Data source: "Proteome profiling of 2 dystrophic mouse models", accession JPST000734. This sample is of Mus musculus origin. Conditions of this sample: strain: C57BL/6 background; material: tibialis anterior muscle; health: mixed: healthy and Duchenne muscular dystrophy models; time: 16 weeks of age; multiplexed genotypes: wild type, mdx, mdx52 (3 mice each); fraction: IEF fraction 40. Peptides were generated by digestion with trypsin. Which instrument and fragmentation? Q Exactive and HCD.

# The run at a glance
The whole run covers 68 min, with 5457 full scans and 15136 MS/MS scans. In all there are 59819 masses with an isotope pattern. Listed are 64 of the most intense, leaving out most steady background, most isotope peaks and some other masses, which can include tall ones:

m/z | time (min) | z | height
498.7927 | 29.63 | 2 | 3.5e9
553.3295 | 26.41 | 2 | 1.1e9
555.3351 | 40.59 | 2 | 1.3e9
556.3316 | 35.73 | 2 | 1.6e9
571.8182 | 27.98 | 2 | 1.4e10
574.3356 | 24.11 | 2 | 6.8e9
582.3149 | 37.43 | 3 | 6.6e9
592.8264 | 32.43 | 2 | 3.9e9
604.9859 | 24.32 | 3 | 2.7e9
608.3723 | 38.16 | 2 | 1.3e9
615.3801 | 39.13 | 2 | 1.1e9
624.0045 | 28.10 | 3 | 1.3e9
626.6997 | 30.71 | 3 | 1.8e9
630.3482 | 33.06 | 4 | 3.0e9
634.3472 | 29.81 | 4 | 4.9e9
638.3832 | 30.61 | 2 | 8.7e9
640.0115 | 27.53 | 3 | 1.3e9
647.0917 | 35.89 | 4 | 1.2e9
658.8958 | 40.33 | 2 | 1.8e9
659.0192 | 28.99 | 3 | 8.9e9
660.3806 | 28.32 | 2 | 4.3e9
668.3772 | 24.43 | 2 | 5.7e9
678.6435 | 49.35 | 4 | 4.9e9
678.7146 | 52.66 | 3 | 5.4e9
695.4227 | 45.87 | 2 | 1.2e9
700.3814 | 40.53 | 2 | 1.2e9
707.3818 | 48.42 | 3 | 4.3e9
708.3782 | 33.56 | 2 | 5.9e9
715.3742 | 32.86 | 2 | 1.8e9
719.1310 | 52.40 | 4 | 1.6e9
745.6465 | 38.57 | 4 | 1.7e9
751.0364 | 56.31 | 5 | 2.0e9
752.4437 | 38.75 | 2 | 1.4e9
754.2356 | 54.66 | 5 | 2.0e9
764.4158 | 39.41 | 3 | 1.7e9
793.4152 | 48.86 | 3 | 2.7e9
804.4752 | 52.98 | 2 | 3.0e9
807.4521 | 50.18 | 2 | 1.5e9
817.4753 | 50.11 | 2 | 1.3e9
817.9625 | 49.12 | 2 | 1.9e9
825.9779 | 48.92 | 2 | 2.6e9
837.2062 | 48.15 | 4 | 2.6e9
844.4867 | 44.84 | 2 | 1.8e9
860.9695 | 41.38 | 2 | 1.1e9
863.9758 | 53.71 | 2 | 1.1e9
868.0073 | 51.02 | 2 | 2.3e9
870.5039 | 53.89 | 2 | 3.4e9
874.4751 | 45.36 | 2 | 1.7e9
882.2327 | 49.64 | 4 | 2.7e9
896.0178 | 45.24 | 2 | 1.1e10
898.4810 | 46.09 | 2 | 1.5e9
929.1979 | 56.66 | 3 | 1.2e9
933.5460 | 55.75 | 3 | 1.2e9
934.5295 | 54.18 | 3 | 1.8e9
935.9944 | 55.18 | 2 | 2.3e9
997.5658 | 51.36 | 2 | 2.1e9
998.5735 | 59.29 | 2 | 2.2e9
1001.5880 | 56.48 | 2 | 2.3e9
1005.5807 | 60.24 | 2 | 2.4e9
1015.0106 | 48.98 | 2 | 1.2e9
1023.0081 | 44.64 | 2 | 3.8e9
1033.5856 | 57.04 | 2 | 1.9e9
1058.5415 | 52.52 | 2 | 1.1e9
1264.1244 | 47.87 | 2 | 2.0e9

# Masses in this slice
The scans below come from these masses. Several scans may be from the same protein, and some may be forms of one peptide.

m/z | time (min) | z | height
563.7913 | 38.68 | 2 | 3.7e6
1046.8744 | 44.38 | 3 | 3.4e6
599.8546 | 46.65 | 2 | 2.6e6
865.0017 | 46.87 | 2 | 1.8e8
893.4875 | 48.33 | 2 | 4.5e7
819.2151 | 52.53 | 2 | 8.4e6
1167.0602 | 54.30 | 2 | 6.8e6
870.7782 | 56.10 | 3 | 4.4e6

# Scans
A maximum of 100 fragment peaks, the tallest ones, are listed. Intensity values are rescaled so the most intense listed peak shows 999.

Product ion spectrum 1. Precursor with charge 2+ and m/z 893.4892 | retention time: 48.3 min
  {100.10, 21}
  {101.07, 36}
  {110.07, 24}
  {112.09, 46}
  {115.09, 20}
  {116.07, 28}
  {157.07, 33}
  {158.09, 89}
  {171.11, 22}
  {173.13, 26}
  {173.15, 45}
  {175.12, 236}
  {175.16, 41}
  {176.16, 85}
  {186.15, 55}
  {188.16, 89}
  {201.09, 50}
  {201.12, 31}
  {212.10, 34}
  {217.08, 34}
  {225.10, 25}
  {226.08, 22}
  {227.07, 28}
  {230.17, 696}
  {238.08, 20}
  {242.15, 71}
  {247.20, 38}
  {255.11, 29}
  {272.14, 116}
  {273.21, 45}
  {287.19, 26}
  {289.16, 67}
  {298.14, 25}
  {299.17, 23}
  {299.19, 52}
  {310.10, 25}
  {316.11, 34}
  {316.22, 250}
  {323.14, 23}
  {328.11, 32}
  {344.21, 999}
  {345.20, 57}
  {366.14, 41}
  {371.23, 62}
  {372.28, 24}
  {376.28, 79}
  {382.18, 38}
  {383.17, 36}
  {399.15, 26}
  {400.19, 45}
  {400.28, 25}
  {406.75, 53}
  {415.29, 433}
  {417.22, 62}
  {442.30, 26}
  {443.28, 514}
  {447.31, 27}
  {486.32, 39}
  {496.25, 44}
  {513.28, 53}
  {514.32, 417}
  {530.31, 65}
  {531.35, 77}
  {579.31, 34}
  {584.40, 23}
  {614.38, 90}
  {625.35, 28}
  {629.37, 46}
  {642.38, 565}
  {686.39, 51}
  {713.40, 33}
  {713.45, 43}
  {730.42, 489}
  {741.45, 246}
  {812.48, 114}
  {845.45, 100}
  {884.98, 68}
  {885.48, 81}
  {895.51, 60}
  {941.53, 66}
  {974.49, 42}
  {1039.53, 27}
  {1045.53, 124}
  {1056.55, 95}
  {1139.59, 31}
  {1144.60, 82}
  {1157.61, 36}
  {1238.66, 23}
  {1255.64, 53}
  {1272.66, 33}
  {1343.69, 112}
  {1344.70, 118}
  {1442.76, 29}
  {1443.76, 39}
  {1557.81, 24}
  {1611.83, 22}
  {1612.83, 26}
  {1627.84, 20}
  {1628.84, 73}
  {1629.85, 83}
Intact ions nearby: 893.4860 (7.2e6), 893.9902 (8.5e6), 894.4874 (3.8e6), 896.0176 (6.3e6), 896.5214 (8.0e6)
Fragment ions: 344.21 b1, 230.17 tag ion, 642.38 b4, 443.28 b2, 730.42 y6, 415.29 a2, 514.32 b3, 316.22 a1, 741.45 b5, 175.12 y1, 1045.53 y9, 1344.70 y12 iso1, 272.14 y2-NH3, 812.48 b6, 1343.69 y12, 845.45 y7, 1056.55 b8, 614.38 a4, 158.09 y1-NH3, 1144.60 y10, 885.48 precursor-NH3^2+ iso1, 242.15 LQ internal, 884.98 precursor-NH3^2+, 289.16 y2, 941.53 b7, 530.31 y4, 417.22 y3, 1255.64 y11-NH3, 513.28 y4-NH3, 201.09 AE internal, 629.37 y5, 112.09 imm. R-NH3, 400.19 y3-NH3, 713.45 a5, 974.49 y8, 1443.76 y13 iso1, 486.32 a3, 101.07 imm. Q, 1157.61 b9, 316.11 AED internal, 217.08 DT internal, 1272.66 y11, 1139.59 b9-H2O, 201.12 TV internal, 1442.76 y13, 625.35 b4-NH3, 1039.53 b8-NH3, 173.13 TV-CO internal, 299.17 VAQ internal, 1238.66 b10-H2O, 171.11 VA internal
What it could be:
#1 [TMT6plex]-NVAQVAEDTVLQNR | firm, 99%

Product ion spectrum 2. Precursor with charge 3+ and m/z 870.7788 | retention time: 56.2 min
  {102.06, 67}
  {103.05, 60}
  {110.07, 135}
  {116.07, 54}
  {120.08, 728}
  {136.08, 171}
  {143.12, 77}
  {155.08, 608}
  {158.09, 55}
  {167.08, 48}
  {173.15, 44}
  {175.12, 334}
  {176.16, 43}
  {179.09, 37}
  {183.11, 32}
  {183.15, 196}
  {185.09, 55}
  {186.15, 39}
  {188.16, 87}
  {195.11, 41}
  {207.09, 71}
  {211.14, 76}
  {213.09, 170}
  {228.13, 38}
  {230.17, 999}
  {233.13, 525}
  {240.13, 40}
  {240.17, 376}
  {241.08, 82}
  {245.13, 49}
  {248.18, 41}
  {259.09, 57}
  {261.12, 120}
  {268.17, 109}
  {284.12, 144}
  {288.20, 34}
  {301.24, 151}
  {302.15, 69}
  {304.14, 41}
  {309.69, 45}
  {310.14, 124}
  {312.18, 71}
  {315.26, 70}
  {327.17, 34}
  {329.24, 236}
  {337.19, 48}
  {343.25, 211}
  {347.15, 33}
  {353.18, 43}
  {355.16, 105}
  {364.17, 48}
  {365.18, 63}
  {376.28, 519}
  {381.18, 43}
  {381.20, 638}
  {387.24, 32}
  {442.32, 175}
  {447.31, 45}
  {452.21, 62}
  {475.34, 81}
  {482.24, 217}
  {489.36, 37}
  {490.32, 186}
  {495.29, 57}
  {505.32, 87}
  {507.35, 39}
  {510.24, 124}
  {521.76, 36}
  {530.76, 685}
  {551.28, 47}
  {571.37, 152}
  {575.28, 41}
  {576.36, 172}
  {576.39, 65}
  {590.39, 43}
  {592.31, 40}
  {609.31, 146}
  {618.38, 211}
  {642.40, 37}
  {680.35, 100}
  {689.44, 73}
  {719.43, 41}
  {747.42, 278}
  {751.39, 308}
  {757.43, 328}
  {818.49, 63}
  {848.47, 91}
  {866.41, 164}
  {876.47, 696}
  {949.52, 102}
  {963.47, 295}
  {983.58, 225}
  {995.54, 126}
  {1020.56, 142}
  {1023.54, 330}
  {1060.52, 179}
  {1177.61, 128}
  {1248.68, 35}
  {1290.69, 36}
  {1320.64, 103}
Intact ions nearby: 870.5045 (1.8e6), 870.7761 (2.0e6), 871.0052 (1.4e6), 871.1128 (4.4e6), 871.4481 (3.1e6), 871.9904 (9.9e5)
Fragment ions: 230.17 tag ion, 120.08 imm. F, 376.28 y1, 747.42 b4, 343.25 b1, 618.38 b3, 490.32 b2, 576.36 y3, 110.07 imm. H, 689.44 y4, 315.26 a1, 102.06 imm. E, 818.49 y5, 447.31 y2, 590.39 a3, 719.43 a4
What it could be:
#1 [TMT6plex]-IFQEHK[Succinyl]NC[Carbamidomethyl]GEMSEIEAK[TMT6plex] as its M+2 isotope | speculative, 35%

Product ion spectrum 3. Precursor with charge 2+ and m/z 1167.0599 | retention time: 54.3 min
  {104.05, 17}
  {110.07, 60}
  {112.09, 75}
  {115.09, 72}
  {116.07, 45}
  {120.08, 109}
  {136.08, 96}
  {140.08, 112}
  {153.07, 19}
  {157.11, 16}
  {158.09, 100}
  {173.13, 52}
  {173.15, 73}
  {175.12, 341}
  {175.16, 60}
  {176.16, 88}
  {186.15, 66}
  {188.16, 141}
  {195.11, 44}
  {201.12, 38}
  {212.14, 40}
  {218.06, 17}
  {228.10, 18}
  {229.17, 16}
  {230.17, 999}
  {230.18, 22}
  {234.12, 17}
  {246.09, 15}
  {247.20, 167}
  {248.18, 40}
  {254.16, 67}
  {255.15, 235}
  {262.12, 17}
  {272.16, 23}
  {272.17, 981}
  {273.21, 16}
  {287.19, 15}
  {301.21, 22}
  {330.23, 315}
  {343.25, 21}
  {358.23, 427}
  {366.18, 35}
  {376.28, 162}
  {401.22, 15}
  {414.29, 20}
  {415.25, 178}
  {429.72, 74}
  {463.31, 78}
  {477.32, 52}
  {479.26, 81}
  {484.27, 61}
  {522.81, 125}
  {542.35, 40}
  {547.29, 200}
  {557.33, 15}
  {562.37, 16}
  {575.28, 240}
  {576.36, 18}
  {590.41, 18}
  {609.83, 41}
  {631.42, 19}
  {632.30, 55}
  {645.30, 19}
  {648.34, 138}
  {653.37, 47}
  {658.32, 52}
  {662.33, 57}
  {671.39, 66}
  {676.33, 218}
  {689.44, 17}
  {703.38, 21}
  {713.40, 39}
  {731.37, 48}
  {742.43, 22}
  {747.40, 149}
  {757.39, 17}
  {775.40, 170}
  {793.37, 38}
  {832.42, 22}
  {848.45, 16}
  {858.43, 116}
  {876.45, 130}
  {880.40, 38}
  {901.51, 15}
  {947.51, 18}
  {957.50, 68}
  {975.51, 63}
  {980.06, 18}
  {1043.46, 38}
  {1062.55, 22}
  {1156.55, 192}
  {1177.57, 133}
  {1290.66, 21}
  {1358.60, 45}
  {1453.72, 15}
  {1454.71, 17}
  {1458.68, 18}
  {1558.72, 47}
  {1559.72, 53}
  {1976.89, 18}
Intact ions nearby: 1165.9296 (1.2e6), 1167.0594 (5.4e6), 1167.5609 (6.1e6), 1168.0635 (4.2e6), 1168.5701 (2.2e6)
Fragment ions: 230.17 tag ion, 272.17 y2, 358.23 b1, 175.12 y1, 330.23 a1, 575.28 b3, 255.15 y2-NH3, 676.33 b4, 547.29 a3, 1156.55 y9, 415.25 b2, 775.40 b5, 747.40 a5, 648.34 a4, 1177.57 b9, 876.45 b6, 858.43 b6-H2O, 120.08 imm. F, 158.09 y1-NH3, 136.08 imm. Y, 112.09 imm. R-NH3, 957.50 b7-H2O, 254.16 y2-H2O, 975.51 b7, 662.33 y5, 1559.72 y13 iso1, 658.32 b4-H2O, 173.13 TV-CO internal, 1558.72 y13, 1358.60 y11, 880.40 y7, 201.12 TV internal, 793.37 y6, 1043.46 y8, 1062.55 b8, 1290.66 b10, 645.30 y5-NH3, 947.51 a7, 104.05 imm. M, 1454.71 b11 iso1, 757.39 b5-H2O, 234.12 NF-CO internal, 262.12 NF internal, 218.06 GC[Carbamidomethyl] internal, 848.45 a6, 157.11 y1-H2O, 401.22 y3, 246.09 MN internal, 1453.72 b11
What it could be:
#1 [TMT6plex]-QGC[Carbamidomethyl]TVTVSDLYSMNFEPR | firm, 99%

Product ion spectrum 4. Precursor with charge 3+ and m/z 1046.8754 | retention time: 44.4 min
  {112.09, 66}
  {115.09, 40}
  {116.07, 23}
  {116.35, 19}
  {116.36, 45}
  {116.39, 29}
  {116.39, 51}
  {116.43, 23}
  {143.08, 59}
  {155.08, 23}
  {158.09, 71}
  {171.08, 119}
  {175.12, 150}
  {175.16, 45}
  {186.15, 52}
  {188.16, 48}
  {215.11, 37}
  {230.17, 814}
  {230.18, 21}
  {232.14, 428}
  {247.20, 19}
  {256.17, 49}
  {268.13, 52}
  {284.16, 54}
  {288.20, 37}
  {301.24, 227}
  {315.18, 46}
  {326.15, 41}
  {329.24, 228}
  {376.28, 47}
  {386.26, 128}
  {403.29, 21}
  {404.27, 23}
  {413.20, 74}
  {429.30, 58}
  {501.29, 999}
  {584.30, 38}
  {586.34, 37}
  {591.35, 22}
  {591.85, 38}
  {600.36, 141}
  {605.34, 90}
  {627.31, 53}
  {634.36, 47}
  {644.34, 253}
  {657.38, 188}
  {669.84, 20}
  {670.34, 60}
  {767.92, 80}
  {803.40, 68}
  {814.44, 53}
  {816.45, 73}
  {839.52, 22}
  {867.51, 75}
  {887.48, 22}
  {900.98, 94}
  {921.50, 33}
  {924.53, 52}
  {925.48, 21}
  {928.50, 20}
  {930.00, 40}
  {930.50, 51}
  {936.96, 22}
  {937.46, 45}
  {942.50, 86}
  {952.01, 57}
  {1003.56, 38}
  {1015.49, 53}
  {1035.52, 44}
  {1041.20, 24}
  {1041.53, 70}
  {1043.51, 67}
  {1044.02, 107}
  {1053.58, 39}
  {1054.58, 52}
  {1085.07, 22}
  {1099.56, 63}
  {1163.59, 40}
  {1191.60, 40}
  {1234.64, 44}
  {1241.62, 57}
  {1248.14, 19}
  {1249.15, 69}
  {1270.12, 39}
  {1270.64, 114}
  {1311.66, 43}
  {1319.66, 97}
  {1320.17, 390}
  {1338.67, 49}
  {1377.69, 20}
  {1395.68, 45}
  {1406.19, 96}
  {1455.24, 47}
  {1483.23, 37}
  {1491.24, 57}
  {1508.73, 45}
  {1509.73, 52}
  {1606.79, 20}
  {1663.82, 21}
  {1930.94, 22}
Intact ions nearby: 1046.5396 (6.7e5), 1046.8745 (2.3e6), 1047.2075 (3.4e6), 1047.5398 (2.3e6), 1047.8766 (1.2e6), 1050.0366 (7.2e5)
Fragment ions: 501.29 b3, 230.17 tag ion, 232.14 y2, 644.34 y6, 329.24 b1, 301.24 a1, 657.38 b5, 175.12 y1, 600.36 b4, 386.26 b2, 171.08 P[Oxidation]G internal, 1270.64 y26^2+ iso1, 1319.66 y27^2+, 900.98 b17^2+, 605.34 b10^2+, 942.50 y9, 867.51 b7, 413.20 P[Oxidation]GIE internal, 158.09 y1-NH3, 1041.53 precursor-NH3^3+ iso1, 803.40 y16^2+, 1043.51 y21^2+, 112.09 imm. R-NH3, 143.08 P[Oxidation]G-CO internal, 1241.62 y12, 284.16 GLP[Oxidation] internal, 814.44 y8, 627.31 y6-NH3, 268.13 GPP[Oxidation] internal, 1509.73 y15 iso1, 924.53 b8, 1338.67 y13, 937.46 y29^3+, 1508.73 y15, 1395.68 y14, 1191.60 b23^2+, 1053.58 b9, 1270.12 y26^2+, 215.11 y2-NH3, 1041.20 precursor-NH3^3+, 155.08 GP internal, 936.96 y19^2+, 839.52 a7, 925.48 y9-NH3, 669.84 y13^2+, 1248.14 b24^2+
What it could be:
#1 [TMT6plex]-VGDVGPLGERGPP[Oxidation]GPP[Oxidation]GPP[Oxidation]GEQGLP[Oxidation]GIEGR | fair, 65%

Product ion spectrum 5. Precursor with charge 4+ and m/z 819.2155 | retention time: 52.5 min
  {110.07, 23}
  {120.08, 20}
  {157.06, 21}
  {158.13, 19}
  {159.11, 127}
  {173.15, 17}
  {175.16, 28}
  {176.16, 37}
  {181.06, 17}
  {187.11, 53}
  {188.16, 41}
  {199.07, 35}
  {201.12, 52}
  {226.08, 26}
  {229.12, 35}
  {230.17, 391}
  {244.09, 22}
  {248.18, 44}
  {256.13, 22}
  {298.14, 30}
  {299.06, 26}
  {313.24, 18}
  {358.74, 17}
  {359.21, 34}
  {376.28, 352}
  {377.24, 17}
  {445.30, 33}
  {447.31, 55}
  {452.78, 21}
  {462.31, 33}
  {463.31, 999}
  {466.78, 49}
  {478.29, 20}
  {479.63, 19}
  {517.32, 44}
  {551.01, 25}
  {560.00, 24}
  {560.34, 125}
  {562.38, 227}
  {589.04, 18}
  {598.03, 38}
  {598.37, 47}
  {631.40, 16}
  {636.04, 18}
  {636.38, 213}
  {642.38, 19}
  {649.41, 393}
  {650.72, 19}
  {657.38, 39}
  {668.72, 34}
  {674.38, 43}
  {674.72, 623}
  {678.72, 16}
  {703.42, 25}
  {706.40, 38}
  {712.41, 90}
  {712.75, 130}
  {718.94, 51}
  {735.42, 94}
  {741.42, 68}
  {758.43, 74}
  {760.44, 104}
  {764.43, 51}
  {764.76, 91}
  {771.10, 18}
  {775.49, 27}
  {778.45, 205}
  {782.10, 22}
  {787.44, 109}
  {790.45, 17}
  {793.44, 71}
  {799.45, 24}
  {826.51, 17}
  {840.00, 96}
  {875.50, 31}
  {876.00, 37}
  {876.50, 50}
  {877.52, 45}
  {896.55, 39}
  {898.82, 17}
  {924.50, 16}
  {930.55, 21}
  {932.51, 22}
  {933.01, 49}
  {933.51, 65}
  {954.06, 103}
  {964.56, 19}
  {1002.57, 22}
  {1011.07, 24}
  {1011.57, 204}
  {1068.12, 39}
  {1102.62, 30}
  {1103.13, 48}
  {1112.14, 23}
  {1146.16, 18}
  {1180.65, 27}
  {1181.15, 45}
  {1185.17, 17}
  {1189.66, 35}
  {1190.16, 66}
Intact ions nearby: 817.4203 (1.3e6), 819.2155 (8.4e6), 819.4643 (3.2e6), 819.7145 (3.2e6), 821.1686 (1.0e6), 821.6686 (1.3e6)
Fragment ions: 463.31 y2, 674.72 b11^3+, 649.41 y4, 230.17 tag ion, 376.28 y1, 562.38 y3, 636.38 b10^3+, 778.45 y5, 1011.57 b11^2+, 712.75 b12^3+ iso1, 159.11 SV-CO internal, 560.34 b8^3+, 760.44 y5-H2O, 954.06 b10^2+, 840.00 b8^2+, 712.41 b12^3+, 741.42 b13^3+, 1190.16 b15-NH3^2+, 187.11 SV internal, 201.12 LS internal, 718.94 b6^2+, 466.78 b4^2+, 1103.13 b13-NH3^2+, 598.37 b9^3+ iso1, 877.52 y6, 517.32 b7^3+, 1068.12 b12^2+, 896.55 b9^2+, 598.03 b9^3+, 229.12 ID internal, 1189.66 b15-H2O^2+, 359.21 b1, 445.30 y2-H2O, 1102.62 b13-H2O^2+, 775.49 b7^2+, 799.45 b15^3+, 1002.57 b11-H2O^2+, 120.08 imm. F, 479.63 b6^3+, 964.56 y7, 358.74 b2^2+, 631.40 y4-H2O
What it could be:
#1 [TMT6plex]-EK[TMT6plex]SEFK[TMT6plex]LEIDDLSSSVESVSK[TMT6plex] as its M+1 isotope | firm, 99%

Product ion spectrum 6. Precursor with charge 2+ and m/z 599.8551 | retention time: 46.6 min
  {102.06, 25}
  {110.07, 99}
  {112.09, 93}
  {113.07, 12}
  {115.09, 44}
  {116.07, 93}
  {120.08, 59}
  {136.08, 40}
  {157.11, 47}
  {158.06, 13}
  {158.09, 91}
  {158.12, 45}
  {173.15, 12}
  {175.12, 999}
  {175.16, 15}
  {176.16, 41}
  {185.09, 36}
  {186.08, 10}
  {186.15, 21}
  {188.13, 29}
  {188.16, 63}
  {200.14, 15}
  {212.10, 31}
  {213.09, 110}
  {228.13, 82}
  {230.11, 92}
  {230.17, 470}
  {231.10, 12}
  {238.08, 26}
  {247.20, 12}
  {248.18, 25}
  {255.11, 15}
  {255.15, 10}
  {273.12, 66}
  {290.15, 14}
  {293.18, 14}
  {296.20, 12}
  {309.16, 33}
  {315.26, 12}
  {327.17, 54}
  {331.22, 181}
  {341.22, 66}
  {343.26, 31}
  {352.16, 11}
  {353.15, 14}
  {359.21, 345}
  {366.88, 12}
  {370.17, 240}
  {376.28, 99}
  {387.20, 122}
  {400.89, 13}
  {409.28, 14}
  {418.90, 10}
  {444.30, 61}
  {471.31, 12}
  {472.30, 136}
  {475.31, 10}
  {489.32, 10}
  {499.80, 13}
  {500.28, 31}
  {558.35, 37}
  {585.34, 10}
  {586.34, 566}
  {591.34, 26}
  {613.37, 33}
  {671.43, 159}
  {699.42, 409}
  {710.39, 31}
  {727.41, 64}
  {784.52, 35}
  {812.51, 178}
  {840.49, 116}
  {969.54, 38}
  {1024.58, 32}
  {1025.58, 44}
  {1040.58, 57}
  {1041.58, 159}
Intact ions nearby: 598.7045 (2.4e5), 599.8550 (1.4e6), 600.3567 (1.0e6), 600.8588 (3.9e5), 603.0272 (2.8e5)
Fragment ions: 175.12 y1, 586.34 b3, 230.17 tag ion, 699.42 b4, 359.21 b1, 370.17 y3-NH3, 331.22 a1, 812.51 b5, 671.43 a4, 472.30 b2, 387.20 y3, 840.49 y7, 213.09 PD internal, 112.09 imm. R-NH3, 158.09 y1-NH3, 228.13 IN internal, 273.12 y2-NH3, 341.22 INL internal, 727.41 y6, 444.30 a2, 157.11 y1-H2O, 558.35 a3, 185.09 PD-CO internal, 784.52 a5, 613.37 y5, 1024.58 b7, 710.39 y6-NH3, 500.28 y4, 591.34 precursor-NH3^2+, 102.06 imm. E, 200.14 IN-CO internal, 290.15 y2
What it could be:
#1 [TMT6plex]-EINLLPDR | firm, 99%

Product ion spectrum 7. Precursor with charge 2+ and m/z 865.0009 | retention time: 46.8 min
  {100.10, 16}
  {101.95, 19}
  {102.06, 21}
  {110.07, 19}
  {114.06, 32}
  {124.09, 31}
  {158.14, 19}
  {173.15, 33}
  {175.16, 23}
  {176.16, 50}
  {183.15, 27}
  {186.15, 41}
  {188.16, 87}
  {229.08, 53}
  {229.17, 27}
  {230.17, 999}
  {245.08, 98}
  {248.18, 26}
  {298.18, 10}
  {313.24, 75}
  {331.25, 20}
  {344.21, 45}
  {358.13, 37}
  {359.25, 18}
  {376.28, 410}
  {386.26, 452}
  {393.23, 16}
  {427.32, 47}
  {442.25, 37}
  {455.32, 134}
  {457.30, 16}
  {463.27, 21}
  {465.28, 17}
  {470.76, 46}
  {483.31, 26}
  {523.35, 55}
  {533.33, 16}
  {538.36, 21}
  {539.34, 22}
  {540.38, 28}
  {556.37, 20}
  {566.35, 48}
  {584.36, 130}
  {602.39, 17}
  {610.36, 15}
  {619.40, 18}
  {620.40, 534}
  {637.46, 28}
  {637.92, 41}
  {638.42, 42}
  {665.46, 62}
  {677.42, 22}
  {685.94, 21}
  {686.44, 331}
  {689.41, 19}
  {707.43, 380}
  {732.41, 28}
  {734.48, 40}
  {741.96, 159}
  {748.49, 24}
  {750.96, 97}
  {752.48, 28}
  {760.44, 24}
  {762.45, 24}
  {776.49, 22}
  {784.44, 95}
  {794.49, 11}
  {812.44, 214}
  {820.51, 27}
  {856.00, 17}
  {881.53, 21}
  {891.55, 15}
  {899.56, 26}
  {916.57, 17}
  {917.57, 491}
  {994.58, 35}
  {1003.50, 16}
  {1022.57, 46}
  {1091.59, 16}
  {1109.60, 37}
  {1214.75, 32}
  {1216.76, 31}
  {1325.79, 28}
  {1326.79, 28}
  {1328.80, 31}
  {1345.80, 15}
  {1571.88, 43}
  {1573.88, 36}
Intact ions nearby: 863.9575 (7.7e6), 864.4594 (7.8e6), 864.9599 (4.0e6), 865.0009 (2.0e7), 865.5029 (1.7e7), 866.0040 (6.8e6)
Fragment ions: 230.17 tag ion, 620.40 y3, 917.57 y6, 376.28 y1, 707.43 y4, 686.44 y8^2+, 812.44 b5, 741.96 y9-H2O^2+, 455.32 PK[TMT6plex] internal, 584.36 EPK[TMT6plex] internal, 245.08 DE internal, 750.96 y9^2+, 784.44 a5, 665.46 PK[TMT6plex]PI internal, 523.35 y2, 229.08 b2, 566.35 EPK[TMT6plex]-H2O internal, 427.32 PK[TMT6plex]-CO internal, 1022.57 b7, 638.42 y7^2+ iso1, 637.92 y7^2+, 358.13 b3, 1109.60 b8, 994.58 a7, 114.06 b1, 752.48 PK[TMT6plex]PIS internal, 820.51 y5, 899.56 y6-H2O, 102.06 imm. E, 689.41 y4-H2O, 359.25 y1-NH3, 856.00 precursor-H2O^2+, 602.39 y3-H2O, 1091.59 b8-H2O, 298.18 PIS internal
What it could be:
#1 [Acetyl]-ADEPK[TMT6plex]PISPFK[TMT6plex] | firm, 99%

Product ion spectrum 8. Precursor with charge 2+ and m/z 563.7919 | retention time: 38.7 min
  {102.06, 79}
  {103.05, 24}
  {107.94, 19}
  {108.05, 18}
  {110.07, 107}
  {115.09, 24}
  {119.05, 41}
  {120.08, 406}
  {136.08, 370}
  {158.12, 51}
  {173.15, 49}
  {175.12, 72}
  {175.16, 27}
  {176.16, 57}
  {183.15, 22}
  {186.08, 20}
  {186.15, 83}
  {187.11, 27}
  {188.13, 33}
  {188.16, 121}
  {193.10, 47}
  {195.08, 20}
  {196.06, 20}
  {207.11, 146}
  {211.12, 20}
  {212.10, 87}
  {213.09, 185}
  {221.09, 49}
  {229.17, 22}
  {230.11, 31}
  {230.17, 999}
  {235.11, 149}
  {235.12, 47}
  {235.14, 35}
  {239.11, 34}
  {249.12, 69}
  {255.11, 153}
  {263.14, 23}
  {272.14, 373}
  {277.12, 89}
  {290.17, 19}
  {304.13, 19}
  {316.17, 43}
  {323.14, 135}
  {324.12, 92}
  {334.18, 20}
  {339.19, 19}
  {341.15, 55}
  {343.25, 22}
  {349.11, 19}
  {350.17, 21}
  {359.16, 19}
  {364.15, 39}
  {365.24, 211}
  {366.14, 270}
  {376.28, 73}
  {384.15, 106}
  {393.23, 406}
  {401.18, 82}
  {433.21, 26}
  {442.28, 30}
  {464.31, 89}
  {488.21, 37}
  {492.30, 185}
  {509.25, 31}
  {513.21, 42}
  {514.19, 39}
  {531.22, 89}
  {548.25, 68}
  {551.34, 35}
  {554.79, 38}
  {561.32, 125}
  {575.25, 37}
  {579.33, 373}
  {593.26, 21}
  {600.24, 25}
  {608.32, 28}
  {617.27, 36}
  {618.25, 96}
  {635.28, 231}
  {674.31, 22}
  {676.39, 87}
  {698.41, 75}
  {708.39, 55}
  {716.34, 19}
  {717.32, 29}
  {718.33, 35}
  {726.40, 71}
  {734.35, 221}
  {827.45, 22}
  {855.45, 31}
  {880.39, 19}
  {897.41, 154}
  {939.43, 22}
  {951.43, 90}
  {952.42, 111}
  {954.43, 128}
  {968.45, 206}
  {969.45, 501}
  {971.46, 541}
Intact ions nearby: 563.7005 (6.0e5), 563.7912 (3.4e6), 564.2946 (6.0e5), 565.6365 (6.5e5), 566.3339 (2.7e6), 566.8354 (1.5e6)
Fragment ions: 230.17 tag ion, 393.23 b1, 120.08 imm. F, 272.14 y2, 579.33 b3, 136.08 imm. Y, 635.28 y5, 734.35 y6, 365.24 a1, 492.30 b2, 255.11 y2-NH3, 561.32 b3-H2O, 384.15 y3-NH3, 618.25 y5-NH3, 531.22 y4-NH3, 464.31 a2, 401.18 y3, 102.06 imm. E, 698.41 a4, 175.12 y1, 726.40 b4, 548.25 y4, 708.39 b4-H2O, 316.17 VSF-H2O internal, 364.15 SFE internal, 554.79 precursor-H2O^2+, 617.27 y5-H2O, 551.34 a3, 855.45 b5, 717.32 y6-NH3, 827.45 a5, 334.18 VSF internal, 716.34 y6-H2O
What it could be:
#1 [TMT6plex]-YVSFED[Dehydrated]R | good, 90%

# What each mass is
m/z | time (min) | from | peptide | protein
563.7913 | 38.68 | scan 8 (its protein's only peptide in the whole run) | [TMT6plex]-YVSFED[Dehydrated]R | Fhl3 (rests on one peptide)
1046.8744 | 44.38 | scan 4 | [TMT6plex]-VGDVGPLGERGPP[Oxidation]GPP[Oxidation]GPP[Oxidation]GEQGLP[Oxidation]GIEGR (uncertain) | Col5a3, if the peptide is right
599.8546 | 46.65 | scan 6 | [TMT6plex]-EINLLPDR | Pdk2
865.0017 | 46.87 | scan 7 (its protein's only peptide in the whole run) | [Acetyl]-ADEPK[TMT6plex]PISPFK[TMT6plex] | Slc25a20 (rests on one peptide)
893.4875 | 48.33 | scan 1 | [TMT6plex]-NVAQVAEDTVLQNR | Tln2
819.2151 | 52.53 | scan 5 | [TMT6plex]-EK[TMT6plex]SEFK[TMT6plex]LEIDDLSSSVESVSK[TMT6plex] as its M+1 isotope | Myh3
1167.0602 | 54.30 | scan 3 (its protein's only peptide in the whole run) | [TMT6plex]-QGC[Carbamidomethyl]TVTVSDLYSMNFEPR | Nqo2 (rests on one peptide)
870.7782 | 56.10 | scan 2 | [TMT6plex]-IFQEHK[Succinyl]NC[Carbamidomethyl]GEMSEIEAK[TMT6plex] as its M+2 isotope (only a guess) | Tln2, if the peptide is right